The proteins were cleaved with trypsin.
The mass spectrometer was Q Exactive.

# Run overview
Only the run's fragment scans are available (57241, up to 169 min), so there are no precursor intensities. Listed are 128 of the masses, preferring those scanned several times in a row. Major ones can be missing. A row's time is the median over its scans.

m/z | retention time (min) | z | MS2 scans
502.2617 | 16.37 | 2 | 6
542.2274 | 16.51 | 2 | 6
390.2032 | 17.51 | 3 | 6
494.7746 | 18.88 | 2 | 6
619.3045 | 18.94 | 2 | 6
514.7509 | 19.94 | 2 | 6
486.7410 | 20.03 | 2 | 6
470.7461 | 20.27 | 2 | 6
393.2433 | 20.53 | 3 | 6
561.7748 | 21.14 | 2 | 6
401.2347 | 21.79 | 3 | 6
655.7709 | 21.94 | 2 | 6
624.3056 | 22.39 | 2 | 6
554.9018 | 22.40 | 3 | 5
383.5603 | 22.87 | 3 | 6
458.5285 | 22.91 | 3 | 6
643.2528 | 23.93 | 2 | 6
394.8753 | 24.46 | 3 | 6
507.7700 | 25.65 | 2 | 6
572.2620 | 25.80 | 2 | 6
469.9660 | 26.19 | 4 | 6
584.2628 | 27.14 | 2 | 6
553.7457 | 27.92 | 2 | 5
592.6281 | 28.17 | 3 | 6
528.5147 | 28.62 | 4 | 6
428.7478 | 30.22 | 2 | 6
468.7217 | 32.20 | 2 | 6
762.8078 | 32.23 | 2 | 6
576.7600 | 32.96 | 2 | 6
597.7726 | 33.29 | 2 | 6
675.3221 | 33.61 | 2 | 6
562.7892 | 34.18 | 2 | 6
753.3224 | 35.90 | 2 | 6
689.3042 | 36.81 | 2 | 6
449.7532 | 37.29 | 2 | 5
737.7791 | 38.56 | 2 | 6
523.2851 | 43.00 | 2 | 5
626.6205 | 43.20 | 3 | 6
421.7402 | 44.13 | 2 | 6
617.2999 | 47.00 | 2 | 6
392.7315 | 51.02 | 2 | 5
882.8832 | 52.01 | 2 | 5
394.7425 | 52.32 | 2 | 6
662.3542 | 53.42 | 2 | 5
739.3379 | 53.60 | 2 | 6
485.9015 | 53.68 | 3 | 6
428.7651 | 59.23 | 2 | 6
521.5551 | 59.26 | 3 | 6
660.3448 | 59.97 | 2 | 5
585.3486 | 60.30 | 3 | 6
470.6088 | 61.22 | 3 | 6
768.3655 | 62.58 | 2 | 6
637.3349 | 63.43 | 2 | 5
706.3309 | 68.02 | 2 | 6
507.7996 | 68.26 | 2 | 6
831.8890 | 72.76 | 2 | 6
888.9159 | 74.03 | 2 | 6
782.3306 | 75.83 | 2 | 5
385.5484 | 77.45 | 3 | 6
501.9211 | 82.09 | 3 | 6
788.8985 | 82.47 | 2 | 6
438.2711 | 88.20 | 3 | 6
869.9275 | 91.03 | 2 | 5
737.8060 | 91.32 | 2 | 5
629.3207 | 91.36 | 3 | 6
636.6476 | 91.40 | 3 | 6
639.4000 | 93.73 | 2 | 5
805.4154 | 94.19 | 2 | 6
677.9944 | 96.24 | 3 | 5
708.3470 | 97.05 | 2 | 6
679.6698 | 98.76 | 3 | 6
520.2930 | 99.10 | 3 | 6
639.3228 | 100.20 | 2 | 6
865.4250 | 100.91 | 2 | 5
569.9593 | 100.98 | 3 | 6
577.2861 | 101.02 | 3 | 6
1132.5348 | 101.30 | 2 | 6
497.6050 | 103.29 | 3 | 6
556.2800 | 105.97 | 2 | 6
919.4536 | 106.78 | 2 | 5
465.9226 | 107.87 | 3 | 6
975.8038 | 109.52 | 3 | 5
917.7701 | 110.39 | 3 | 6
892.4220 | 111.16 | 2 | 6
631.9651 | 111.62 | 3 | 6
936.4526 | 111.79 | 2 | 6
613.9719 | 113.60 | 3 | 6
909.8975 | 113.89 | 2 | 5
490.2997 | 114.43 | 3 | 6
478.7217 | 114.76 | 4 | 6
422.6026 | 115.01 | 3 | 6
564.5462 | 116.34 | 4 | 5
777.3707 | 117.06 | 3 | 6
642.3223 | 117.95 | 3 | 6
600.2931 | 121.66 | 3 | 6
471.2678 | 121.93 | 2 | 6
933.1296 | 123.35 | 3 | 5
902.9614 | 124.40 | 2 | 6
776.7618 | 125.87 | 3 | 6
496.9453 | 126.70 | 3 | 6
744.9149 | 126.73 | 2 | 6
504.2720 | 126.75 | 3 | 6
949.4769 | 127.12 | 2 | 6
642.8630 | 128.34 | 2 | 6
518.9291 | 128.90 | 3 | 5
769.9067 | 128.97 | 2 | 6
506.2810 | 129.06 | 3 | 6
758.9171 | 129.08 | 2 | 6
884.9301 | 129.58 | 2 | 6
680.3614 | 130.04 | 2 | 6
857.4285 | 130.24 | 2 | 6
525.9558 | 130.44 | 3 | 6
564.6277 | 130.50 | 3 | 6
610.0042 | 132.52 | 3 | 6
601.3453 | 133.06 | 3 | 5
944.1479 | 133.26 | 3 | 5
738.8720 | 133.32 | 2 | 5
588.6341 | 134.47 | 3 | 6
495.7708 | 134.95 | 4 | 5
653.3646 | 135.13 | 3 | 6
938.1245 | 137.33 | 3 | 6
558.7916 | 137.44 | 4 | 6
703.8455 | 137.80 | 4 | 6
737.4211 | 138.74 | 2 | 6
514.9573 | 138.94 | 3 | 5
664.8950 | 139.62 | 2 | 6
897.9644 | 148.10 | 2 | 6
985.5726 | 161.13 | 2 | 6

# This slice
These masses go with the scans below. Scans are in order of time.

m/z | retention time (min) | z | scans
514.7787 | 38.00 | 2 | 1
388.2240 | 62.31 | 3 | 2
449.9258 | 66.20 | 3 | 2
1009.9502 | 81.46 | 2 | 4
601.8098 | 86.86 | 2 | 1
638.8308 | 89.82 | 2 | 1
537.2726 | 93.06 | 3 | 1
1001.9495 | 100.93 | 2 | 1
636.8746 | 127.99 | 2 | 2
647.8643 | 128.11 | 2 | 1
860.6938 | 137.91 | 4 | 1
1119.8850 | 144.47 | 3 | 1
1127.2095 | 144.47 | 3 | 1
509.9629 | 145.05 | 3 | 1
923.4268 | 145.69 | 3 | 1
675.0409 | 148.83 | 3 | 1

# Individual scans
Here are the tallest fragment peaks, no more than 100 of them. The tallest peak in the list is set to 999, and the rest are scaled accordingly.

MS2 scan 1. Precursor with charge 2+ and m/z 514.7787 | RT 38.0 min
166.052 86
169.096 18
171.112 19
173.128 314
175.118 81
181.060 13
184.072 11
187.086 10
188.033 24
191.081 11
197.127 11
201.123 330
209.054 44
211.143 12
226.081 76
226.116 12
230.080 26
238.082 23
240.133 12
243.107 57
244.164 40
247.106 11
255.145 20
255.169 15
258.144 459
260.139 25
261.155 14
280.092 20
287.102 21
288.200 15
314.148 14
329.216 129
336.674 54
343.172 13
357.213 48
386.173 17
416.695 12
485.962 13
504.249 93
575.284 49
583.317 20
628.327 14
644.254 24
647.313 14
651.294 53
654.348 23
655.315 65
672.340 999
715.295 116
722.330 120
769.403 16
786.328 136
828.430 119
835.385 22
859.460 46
Fragment ions:
* 175.12 = y1 +R
* 504.25 = y5
* 575.28 = y6 +A
* 672.34 = y7 +P
* 336.67 = y7 2+
* 828.43 = y9 +GV
* 201.12 = b2 +SL
* 258.14 = b3 +G
* 357.21 = b4 +V
* 343.17 = y3-NH3
* 655.32 = y7-NH3
* 240.13 = b3-H2O
* 173.13 = a2
* 329.22 = a4
* 169.10 = int(PA)
* 171.11 = int(LG)
* 197.13 = int(VP)
* 243.11 = int(GNA)
ID: SLGVPASGNAR
ID confidence: confident

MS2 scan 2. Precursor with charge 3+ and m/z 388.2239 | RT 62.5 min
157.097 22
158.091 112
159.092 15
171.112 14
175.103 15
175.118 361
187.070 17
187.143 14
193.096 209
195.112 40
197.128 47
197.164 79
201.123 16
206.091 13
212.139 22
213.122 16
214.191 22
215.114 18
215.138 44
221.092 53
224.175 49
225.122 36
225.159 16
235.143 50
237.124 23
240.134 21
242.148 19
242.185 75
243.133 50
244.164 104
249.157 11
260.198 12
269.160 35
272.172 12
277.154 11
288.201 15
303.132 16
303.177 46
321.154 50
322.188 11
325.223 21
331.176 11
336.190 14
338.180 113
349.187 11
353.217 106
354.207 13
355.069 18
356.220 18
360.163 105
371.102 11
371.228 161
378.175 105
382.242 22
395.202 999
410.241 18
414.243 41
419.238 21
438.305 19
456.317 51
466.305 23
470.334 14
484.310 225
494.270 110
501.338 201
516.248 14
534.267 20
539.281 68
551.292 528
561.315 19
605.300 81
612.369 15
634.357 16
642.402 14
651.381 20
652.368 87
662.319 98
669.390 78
Fragment ions:
* 175.12 = y1 +R
* 338.18 = y2 +Y
* 395.20 = y3 +G
* 494.27 = y4 +V
* 551.29 = y5 +G
* 242.19 = b2 +KL
* 371.23 = b3 +E
* 484.31 = b4 +L
* 612.37 = b5 +Q
* 669.39 = b6 +G
* 158.09 = y1-NH3
* 321.15 = y2-NH3
* 378.18 = y3-NH3
* 534.27 = y5-NH3
* 662.32 = y6-NH3
* 224.18 = b2-H2O
* 225.16 = b2-NH3
* 353.22 = b3-H2O
* 466.31 = b4-H2O
* 651.38 = b6-H2O
* 652.37 = b6-NH3
* 214.19 = a2
* 456.32 = a4
* 157.10 = int(GV)
* 193.10 = int(GY-CO)
* 215.14 = int(LE-CO)
* 221.09 = int(GY)
* 225.12 = int(LE-H2O)
* 242.15 = int(LQ)
* 243.13 = int(LE)
ID: KLELQGVGYR
ID confidence: confident

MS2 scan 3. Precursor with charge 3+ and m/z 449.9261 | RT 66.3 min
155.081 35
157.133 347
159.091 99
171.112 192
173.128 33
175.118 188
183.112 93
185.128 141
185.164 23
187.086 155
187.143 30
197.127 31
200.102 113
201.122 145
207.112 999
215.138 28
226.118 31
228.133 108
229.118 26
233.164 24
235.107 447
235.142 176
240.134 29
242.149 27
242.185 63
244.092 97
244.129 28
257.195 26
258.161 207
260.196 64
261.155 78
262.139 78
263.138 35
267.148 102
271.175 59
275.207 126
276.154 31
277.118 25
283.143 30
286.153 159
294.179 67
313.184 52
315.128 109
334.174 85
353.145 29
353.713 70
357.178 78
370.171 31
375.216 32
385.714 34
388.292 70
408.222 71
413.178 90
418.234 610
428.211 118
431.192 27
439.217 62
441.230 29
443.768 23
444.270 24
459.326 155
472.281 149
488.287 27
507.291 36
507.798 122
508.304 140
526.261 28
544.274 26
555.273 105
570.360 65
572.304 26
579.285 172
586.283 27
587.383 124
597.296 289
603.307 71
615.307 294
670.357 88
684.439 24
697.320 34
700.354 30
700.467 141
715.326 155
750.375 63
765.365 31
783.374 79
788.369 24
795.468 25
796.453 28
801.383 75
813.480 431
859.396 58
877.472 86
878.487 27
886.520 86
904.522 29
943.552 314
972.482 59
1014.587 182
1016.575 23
Fragment ions:
* 275.21 = y2 +KK
* 388.29 = y3 +L
* 459.33 = y4 +A
* 587.38 = y5 +Q
* 700.47 = y6 +L
* 443.77 = y8 2+ +AD
* 943.55 = y9 +G
* 472.28 = y9 2+
* 1014.59 = y10 +A
* 507.80 = y10 2+
* 235.11 = b2 +AY
* 334.17 = b3 +V
* 257.20 = y2-H2O
* 570.36 = y5-NH3
* 207.11 = a2
* 200.10 = int(AGA)
* 228.13 = int(VAG)
* 244.09 = int(GAD)
* 313.18 = int(LQA)
* 315.13 = int(AGAD)
* 357.18 = int(DLQ)
* 428.21 = int(ADLQ)
* 444.27 = y8 2+ isotope
* 508.30 = y10 2+ isotope
ID: AYVAGADLQALKK
ID confidence: confident

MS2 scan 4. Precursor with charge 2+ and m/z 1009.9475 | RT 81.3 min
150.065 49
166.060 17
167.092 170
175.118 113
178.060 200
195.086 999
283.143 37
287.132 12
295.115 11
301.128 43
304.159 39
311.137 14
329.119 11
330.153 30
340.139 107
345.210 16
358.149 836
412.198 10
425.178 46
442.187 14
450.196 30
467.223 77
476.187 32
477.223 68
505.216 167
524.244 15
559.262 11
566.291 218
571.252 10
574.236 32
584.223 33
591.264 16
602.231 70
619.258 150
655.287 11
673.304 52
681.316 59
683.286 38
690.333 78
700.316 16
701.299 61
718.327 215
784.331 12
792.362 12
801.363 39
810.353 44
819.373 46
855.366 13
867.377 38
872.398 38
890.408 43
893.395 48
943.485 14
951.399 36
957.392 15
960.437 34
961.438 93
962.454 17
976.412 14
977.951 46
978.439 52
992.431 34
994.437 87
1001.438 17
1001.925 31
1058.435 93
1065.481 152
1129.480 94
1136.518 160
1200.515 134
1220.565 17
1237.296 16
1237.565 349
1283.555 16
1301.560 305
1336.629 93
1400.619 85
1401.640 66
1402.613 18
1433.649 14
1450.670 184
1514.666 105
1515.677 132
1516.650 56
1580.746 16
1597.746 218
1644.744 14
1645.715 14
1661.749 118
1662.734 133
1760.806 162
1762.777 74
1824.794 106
Fragment ions: no ion series assigned
ID: unidentified

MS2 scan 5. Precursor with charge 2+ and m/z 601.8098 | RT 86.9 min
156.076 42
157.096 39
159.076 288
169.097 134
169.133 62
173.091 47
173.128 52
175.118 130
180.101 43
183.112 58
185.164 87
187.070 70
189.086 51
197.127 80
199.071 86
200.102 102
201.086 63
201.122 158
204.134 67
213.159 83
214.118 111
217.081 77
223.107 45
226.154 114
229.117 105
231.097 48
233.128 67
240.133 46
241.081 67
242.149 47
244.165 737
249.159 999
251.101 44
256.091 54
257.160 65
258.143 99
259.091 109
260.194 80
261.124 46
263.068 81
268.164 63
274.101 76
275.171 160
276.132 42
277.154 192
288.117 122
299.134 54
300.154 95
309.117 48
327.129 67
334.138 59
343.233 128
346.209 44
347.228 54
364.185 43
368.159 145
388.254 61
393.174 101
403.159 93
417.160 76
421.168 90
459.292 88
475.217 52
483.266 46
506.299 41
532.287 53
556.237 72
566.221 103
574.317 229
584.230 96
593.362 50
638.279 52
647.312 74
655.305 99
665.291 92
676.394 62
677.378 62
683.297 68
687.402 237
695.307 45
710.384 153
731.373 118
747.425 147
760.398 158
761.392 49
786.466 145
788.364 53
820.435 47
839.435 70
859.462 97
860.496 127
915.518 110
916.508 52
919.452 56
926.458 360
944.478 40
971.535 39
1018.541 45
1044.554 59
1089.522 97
Fragment ions:
* 275.17 = y2 +QK
* 388.25 = y3 +L
* 459.29 = y4 +A
* 574.32 = y5 +D
* 687.40 = y6 +I
* 786.47 = y7 +V
* 915.52 = y8 +E
* 1044.55 = y9 +E
* 159.08 = b2 +SA
* 288.12 = b3 +E
* 417.16 = b4 +E
* 257.16 = y2-H2O
* 258.14 = y2-NH3
ID: SAEEVIDALQK
ID confidence: fairly confident

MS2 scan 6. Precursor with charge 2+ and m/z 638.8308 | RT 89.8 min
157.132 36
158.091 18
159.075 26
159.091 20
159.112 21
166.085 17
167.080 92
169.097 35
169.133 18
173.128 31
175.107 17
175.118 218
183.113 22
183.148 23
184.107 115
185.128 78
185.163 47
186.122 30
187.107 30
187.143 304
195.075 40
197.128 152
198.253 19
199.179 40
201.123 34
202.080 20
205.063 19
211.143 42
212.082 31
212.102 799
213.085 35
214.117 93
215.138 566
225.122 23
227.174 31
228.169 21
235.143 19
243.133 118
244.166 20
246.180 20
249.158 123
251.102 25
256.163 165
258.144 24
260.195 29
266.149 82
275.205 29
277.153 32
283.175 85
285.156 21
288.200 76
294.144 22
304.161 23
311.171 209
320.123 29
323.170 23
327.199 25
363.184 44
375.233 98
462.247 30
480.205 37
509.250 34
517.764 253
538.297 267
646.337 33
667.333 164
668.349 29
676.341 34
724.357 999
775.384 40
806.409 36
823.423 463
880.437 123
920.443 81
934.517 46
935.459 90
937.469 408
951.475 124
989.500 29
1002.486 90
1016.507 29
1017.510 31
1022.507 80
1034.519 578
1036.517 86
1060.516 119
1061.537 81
Fragment ions:
* 175.12 = y1 +R
* 288.20 = y2 +L
* 375.23 = y3 +S
* 538.30 = y4 +Y
* 667.33 = y5 +E
* 724.36 = y6 +G
* 823.42 = y7 +V
* 937.47 = y8 +N
* 1034.52 = y9 +P
* 517.76 = y9 2+
* 243.13 = b2 +EL
* 158.09 = y1-NH3
* 920.44 = y8-NH3
* 1016.51 = y9-H2O
* 509.25 = y9-NH3 2+
* 225.12 = b2-H2O
* 215.14 = a2
* 173.13 = int(SL-CO)
* 183.11 = int(SL-H2O)
* 183.15 = int(LP-CO)
* 184.11 = int(PN-CO)
* 186.12 = int(NV-CO)
* 201.12 = int(SL)
* 211.14 = int(LP)
* 212.10 = int(PN)
* 214.12 = int(NV)
* 251.10 = int(YS)
* 311.17 = int(PNV)
* 1017.51 = y9-H2O isotope
ID: ELPNVGEYSLR
ID confidence: confident

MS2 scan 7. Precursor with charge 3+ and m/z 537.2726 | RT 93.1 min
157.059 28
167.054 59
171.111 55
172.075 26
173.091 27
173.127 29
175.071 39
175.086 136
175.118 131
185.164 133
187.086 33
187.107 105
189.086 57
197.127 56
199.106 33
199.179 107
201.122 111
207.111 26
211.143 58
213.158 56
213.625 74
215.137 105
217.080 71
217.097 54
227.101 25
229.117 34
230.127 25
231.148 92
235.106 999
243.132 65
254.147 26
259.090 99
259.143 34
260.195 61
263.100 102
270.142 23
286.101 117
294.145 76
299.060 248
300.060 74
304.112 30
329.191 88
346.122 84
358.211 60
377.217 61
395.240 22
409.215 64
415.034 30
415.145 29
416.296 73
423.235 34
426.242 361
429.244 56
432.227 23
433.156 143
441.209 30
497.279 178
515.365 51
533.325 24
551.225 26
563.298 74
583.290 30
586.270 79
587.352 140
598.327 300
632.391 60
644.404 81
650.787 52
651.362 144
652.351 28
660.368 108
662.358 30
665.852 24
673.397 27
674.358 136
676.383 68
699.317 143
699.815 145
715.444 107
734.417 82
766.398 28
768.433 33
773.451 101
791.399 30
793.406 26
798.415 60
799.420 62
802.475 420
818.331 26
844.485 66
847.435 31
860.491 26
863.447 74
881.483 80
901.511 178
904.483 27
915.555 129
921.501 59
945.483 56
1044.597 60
Fragment ions:
* 416.30 = y3 +LRK
* 515.37 = y4 +V
* 644.40 = y5 +E
* 715.44 = y6 +A
* 802.48 = y7 +S
* 915.56 = y8 +I
* 1044.60 = y9 +E
* 674.36 = y12 2+ +SSE
* 263.10 = b2 +DF
* 665.85 = y12-NH3 2+
* 235.11 = a2
* 286.10 = int(SSE-H2O)
* 304.11 = int(SSE)
* 346.12 = int(SEE)
* 433.16 = int(SSEE)
ID: DFSSEEISAEVLRK
ID confidence: confident

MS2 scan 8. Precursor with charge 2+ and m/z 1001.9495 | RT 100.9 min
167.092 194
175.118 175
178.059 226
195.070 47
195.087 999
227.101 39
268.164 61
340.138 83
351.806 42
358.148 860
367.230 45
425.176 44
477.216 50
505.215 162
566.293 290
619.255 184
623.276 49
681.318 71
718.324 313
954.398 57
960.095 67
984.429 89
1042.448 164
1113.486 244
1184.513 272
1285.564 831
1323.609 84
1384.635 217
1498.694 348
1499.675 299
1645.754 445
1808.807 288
Fragment ions:
* 175.12 = y1 +R
* 566.29 = y4 +VYE
* 681.32 = y5 +D
* 1113.49 = y9
* 1184.51 = y10 +A
* 1285.56 = y11 +T
* 1384.64 = y12 +V
* 1498.69 = y13 +N
* 1645.75 = y14 +F
* 1808.81 = y15 +Y
* 195.09 = b2 +GH
* 358.15 = b3 +Y
* 505.22 = b4 +F
* 619.26 = b5 +N
* 718.32 = b6 +V
* 340.14 = b3-H2O
* 167.09 = a2
ID: GHYFNVTAGTME(me)DVYER
ID confidence: leaning

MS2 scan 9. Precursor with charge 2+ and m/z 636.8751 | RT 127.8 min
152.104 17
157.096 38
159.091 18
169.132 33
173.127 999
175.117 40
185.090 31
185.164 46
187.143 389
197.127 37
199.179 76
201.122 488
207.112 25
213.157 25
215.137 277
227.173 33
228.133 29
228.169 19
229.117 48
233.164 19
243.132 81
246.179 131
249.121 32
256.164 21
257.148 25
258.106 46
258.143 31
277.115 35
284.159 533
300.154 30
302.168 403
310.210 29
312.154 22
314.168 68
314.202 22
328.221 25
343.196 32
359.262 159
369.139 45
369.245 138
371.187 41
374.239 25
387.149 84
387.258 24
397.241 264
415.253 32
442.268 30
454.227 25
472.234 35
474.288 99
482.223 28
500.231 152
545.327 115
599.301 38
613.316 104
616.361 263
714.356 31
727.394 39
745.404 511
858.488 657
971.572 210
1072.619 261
Fragment ions:
* 246.18 = y2 +VK
* 359.26 = y3 +L
* 474.29 = y4 +D
* 545.33 = y5 +A
* 616.36 = y6 +A
* 745.40 = y7 +E
* 858.49 = y8 +L
* 971.57 = y9 +L
* 1072.62 = y10 +T
* 201.12 = b2 +SL
* 302.17 = b3 +T
* 415.25 = b4 +L
* 228.17 = y2-H2O
* 727.39 = y7-H2O
* 284.16 = b3-H2O
* 397.24 = b4-H2O
* 173.13 = a2
* 387.26 = a4
* 185.16 = int(LV-CO)
* 187.14 = int(LT-CO)
* 197.13 = int(LT-H2O)
* 199.18 = int(LL-CO)
* 213.16 = int(LV)
* 215.14 = int(LT)
* 227.17 = int(LL)
* 229.12 = int(DL)
* 243.13 = int(LE)
* 258.11 = int(AAD)
* 300.15 = int(ADL)
* 310.21 = int(LTL-H2O)
* 314.17 = int(LEA)
* 328.22 = int(LTL)
* 371.19 = int(AADL)
* 387.15 = int(EAAD)
ID: SLTLLEAADLVK
ID confidence: confident

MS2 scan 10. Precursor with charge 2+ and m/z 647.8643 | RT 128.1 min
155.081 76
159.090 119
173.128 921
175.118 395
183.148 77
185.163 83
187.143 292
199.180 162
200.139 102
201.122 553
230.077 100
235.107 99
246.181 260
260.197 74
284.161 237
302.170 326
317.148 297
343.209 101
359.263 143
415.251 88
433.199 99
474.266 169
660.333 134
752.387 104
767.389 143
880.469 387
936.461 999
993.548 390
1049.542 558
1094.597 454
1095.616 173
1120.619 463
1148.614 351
Relative to scan 9, this peptide measures about 21.98 Da heavier. Recurring here: scan 9's b2, b3, b4, y2 and y3. Moved by the same mass: scan 9's y7 to 767.39, y8 to 880.47, y9 to 993.55, y10 to 1094.60.
Fragment ions:
* 246.18 = y2 +VK
* 359.26 = y3 +L
* 767.39 = y7
* 880.47 = y8 +L
* 993.55 = y9 +L
* 1094.60 = y10 +T
* 201.12 = b2 +SL
* 302.17 = b3 +T
* 415.25 = b4 +L
* 936.46 = b9
* 1049.54 = b10 +L
* 1148.61 = b11 +V
* 284.16 = b3-H2O
* 173.13 = a2
* 1120.62 = a11
ID: SLTLLEAADLVK plus a sodium ion in place of a proton (+21.982 Da), site not determined
ID confidence: fairly confident

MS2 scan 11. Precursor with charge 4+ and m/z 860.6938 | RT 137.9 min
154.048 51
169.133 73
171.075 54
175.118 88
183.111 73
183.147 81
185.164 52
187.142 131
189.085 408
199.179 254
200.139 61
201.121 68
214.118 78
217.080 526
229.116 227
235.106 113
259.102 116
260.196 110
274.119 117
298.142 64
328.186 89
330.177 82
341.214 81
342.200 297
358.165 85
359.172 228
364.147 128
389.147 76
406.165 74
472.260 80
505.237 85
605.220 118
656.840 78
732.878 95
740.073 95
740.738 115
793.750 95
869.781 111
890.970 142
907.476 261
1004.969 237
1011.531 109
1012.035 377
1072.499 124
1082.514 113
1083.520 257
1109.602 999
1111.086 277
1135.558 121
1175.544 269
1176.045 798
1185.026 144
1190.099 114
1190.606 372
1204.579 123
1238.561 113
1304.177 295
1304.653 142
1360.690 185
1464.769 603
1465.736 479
Fragment ions:
* 260.20 = y2 +LK
* 1464.77 = y12
* 732.88 = y12 2+
* 890.97 = y15 2+ +TSK
* 1011.53 = y18 2+ +GAL
* 1109.60 = y20 2+ +PV
* 740.07 = y20 3+
* 217.08 = b2 +SE
* 364.15 = b3 +F
* 605.22 = b6-NH3
* 189.09 = a2
* 259.10 = int(SGN)
* 328.19 = int(VID)
* 342.20 = int(IDL)
* 389.15 = int(DLC(cam))
ID: SEFSGNVIDLC(cam)PVGALTSKPYAFSARPWELK
ID confidence: tentative

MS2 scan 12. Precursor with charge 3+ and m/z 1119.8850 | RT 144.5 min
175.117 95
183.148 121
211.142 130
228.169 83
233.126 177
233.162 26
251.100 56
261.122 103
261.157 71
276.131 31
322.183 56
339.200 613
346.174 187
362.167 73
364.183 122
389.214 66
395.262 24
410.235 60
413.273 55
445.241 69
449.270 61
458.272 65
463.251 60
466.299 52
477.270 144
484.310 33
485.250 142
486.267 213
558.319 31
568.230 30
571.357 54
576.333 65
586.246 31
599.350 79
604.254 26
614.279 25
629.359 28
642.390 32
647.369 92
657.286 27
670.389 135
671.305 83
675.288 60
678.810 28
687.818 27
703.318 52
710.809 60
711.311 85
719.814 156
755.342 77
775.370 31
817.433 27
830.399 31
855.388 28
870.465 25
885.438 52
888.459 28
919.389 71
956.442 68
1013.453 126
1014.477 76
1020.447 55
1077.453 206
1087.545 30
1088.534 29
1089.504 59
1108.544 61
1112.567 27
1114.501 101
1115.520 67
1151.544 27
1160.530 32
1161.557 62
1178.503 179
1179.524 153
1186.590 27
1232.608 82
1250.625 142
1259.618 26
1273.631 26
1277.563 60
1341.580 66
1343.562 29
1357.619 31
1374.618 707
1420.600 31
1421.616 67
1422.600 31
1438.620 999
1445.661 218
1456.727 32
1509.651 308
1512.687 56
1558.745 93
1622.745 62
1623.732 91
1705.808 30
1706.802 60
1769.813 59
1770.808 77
Fragment ions:
* 175.12 = y1 +R
* 322.18 = y2 +F
* 485.25 = y3 +Y
* 614.28 = y4 +E
* 671.31 = y5 +G
* 919.39 = y7 +TM(ox)
* 1020.45 = y8 +T
* 1077.45 = y9 +G
* 1178.50 = y10 +T
* 1341.58 = y11 +Y
* 1438.62 = y12 +P
* 719.81 = y12 2+
* 1509.65 = y13 +A
* 755.34 = y13 2+
* 1622.75 = y14 +L
* 1769.81 = y15 +F
* 251.10 = b2 +YS
* 364.18 = b3 +I
* 477.27 = b4 +I
* 576.33 = b5 +V
* 647.37 = b6 +A
* 1108.54 = b11
* 1250.63 = b13 +AA
* 855.39 = y7-CH4SO
* 956.44 = y8-CH4SO
* 1013.45 = y9-CH4SO
* 1114.50 = y10-CH4SO
* 1277.56 = y11-CH4SO
* 1374.62 = y12-CH4SO
* 1420.60 = y12-H2O
* 1421.62 = y12-NH3
* 687.82 = y12-CH4SO 2+
* 710.81 = y12-H2O 2+
* 711.31 = y12-NH3 2+
* 1445.66 = y13-CH4SO
* 1558.75 = y14-CH4SO
* 1705.81 = y15-CH4SO
* 346.17 = b3-H2O
* 558.32 = b5-H2O
* 629.36 = b6-H2O
* 817.43 = b8-H2O
* 888.46 = b9-H2O
* 1161.56 = b12-H2O
* 1232.61 = b13-H2O
* 449.27 = a4
* 183.15 = int(PL-CO)
* 211.14 = int(PL)
* 233.13 = int(PY-CO)
* 233.16 = int(FL-CO)
* 261.12 = int(PY)
* 261.16 = int(FL)
* 276.13 = int(QF)
* 339.20 = int(PLQ)
* 362.17 = int(PYT)
* 389.21 = int(LQF)
* 410.24 = int(APLQ)
* 413.27 = int(SIIV)
* 445.24 = int(LAPY)
* 486.27 = int(PLQF)
* 599.35 = int(PLQFL)
* 670.39 = int(PLQFLA)
* 1706.80 = y15-CH4SO isotope
* 1770.81 = y15 isotope
ID: YSIIVASTASDAAPLQFLAPYTGTTM(ox)GEYFR
ID confidence: confident

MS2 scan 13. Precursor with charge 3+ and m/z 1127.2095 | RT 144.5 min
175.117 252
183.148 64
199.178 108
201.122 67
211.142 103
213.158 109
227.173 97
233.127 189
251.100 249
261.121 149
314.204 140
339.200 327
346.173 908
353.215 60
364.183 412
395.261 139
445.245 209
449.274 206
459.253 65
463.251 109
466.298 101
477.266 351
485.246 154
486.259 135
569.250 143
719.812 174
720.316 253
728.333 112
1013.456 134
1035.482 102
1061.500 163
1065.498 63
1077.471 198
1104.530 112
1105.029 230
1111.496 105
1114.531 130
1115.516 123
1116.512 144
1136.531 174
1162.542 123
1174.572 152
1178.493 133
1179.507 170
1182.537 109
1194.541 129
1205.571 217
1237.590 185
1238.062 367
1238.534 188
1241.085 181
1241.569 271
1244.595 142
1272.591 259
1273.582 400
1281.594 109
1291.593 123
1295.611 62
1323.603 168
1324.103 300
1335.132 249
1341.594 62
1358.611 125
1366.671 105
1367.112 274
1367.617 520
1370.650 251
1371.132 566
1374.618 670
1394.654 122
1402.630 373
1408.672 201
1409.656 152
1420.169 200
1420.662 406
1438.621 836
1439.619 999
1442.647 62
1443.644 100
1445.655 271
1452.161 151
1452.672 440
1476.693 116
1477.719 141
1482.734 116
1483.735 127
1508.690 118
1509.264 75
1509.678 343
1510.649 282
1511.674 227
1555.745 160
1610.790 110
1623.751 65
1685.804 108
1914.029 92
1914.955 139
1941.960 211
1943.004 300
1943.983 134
Against scan 12, this peptide measures about 21.97 Da heavier. Recurring here: that scan's b3, b4, y1, y3, y9, y10, y12 and y12 2+. Moved by the same mass: that scan's b13 to 1272.59.
Fragment ions:
* 175.12 = y1 +R
* 485.25 = y3 +YF
* 1077.47 = y9
* 1178.49 = y10 +T
* 1438.62 = y12 +PY
* 719.81 = y12 2+
* 1323.60 = y24 2+
* 1367.11 = y25 2+ +S
* 1402.63 = y26 2+ +A
* 1452.16 = y27 2+ +V
* 1508.69 = y28 2+ +I
* 251.10 = b2 +YS
* 364.18 = b3 +I
* 477.27 = b4 +I
* 1272.59 = b13
* 1482.73 = b15 +PL
* 1610.79 = b16 +Q
* 1941.96 = b19 +FLA
* 1013.46 = y9-CH4SO
* 1374.62 = y12-CH4SO
* 1445.66 = y13-CH4SO
* 1291.59 = y24-CH4SO 2+
* 1358.61 = y25-NH3 2+
* 1420.17 = y27-CH4SO 2+
* 1443.64 = y27-NH3 2+
* 346.17 = b3-H2O
* 459.25 = b4-H2O
* 449.27 = a4
* 1244.60 = a13
* 314.20 = int(SII)
* 339.20 = int(PLQ)
* 353.22 = int(AAPL)
* 720.32 = y12 2+ isotope
* 1324.10 = y24 2+ isotope
* 1367.62 = y25 2+ isotope
* 1420.66 = y27-CH4SO 2+ isotope
* 1439.62 = y12 isotope
* 1452.67 = y27 2+ isotope
* 1483.74 = b15 isotope
ID: YSIIVASTASDAAPLQFLAPYTGTTM(ox)GEYFR and a sodium ion in place of a proton (+21.982 Da), position not fixed by the fragments
ID confidence: fairly confident

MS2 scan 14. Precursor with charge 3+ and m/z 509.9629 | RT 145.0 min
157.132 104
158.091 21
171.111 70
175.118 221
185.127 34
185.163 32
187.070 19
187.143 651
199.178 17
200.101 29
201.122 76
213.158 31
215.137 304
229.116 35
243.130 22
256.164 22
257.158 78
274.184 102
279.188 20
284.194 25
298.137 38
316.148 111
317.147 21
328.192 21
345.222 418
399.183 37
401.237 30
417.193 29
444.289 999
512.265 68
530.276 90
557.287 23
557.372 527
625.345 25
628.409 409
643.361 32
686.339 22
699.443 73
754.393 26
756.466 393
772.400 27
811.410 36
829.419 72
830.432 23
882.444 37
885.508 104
Fragment ions:
* 175.12 = y1 +R
* 274.18 = y2 +V
* 345.22 = y3 +A
* 444.29 = y4 +V
* 557.37 = y5 +I
* 279.19 = y5 2+
* 628.41 = y6 +A
* 699.44 = y7 +A
* 756.47 = y8 +G
* 885.51 = y9 +E
* 215.14 = b2 +TL
* 530.28 = b5 +LSD
* 643.36 = b6 +L
* 772.40 = b7 +E
* 829.42 = b8 +G
* 158.09 = y1-NH3
* 257.16 = y2-NH3
* 328.19 = y3-NH3
* 512.27 = b5-H2O
* 625.35 = b6-H2O
* 754.39 = b7-H2O
* 811.41 = b8-H2O
* 882.44 = b9-H2O
* 187.14 = a2
* 157.13 = int(AI-CO)
* 171.11 = int(VA)
* 185.13 = int(AI)
* 185.16 = int(IV-CO)
* 187.07 = int(EG)
* 200.10 = int(GAA)
* 201.12 = int(LS)
* 213.16 = int(IV)
* 229.12 = int(DL)
* 243.13 = int(LE)
* 256.16 = int(AAI)
* 284.19 = int(AIV)
* 298.14 = int(LSD-H2O)
* 316.15 = int(LSD)
ID: TLLSDLEGAAIVAVR
ID confidence: confident

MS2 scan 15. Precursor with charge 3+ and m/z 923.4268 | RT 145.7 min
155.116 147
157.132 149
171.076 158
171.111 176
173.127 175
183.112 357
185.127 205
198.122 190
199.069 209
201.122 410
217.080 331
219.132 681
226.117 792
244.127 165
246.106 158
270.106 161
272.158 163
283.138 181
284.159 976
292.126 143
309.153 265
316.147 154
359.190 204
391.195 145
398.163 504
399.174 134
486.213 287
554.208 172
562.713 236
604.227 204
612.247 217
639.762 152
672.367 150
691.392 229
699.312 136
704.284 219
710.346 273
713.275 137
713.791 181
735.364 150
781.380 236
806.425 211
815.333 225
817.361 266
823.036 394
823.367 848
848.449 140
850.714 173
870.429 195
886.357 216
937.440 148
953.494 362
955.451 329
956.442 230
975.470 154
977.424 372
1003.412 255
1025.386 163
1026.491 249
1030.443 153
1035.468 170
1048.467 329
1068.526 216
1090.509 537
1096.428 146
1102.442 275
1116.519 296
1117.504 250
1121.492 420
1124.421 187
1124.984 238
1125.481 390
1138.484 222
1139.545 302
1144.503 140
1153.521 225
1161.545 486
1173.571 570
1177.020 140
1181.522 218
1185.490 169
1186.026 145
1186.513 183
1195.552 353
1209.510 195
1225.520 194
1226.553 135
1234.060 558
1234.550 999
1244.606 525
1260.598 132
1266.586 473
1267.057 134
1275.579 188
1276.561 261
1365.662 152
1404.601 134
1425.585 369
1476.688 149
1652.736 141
Fragment ions: no ion series assigned
ID: unassigned

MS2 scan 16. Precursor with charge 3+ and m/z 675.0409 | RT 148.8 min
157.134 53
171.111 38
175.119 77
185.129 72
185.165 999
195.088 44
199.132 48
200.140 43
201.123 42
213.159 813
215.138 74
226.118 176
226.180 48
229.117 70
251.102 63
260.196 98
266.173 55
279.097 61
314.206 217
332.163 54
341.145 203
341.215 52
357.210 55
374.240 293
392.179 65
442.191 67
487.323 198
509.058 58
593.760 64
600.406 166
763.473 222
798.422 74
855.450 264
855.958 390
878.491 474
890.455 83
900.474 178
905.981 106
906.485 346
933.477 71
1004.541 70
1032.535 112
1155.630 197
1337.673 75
Fragment ions:
* 260.20 = y2 +LK
* 374.24 = y3 +N
* 487.32 = y4 +I
* 600.41 = y5 +L
* 763.47 = y6 +Y
* 878.49 = y7 +D
* 855.45 = y15 2+
* 905.98 = y16 2+ +T
* 213.16 = b2 +VL
* 314.21 = b3 +T
* 890.46 = b8
* 1032.54 = b10 +AA
* 357.21 = y3-NH3
* 798.42 = y14-NH3 2+
* 185.17 = a2
* 1004.54 = a10
* 157.13 = int(LA-CO)
* 185.13 = int(LA)
* 201.12 = int(ID-CO)
* 215.14 = int(LT)
* 226.12 = int(PQ)
* 229.12 = int(ID)
* 251.10 = int(DY-CO)
* 279.10 = int(DY)
* 341.22 = int(LIN)
* 392.18 = int(IDY)
* 855.96 = y15 2+ isotope
ID: VLTPQDTLAAIDYLINLK with a sodium ion in place of a proton (+21.982 Da) (unlocalised)
ID confidence: fairly confident

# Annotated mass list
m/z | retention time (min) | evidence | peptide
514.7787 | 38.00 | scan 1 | SLGVPASGNAR
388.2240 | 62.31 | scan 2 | KLELQGVGYR
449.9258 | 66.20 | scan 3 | AYVAGADLQALKK
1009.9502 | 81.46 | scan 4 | not assigned
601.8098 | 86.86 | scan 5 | SAEEVIDALQK
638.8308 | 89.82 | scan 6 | ELPNVGEYSLR
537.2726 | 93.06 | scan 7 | DFSSEEISAEVLRK
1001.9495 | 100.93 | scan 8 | GHYFNVTAGTME(me)DVYER (uncertain)
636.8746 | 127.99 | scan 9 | SLTLLEAADLVK
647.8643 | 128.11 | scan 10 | SLTLLEAADLVK with a sodium ion in place of a proton (+21.982 Da); the site is not settled
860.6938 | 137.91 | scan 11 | SEFSGNVIDLC(cam)PVGALTSKPYAFSARPWELK (uncertain)
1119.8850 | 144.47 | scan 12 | YSIIVASTASDAAPLQFLAPYTGTTM(ox)GEYFR
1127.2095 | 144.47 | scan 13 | YSIIVASTASDAAPLQFLAPYTGTTM(ox)GEYFR with a sodium ion in place of a proton (+21.982 Da) (unlocalised)
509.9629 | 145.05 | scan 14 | TLLSDLEGAAIVAVR
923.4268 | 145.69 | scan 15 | not assigned
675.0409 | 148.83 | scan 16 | VLTPQDTLAAIDYLINLK plus a sodium ion in place of a proton (+21.982 Da), site not determined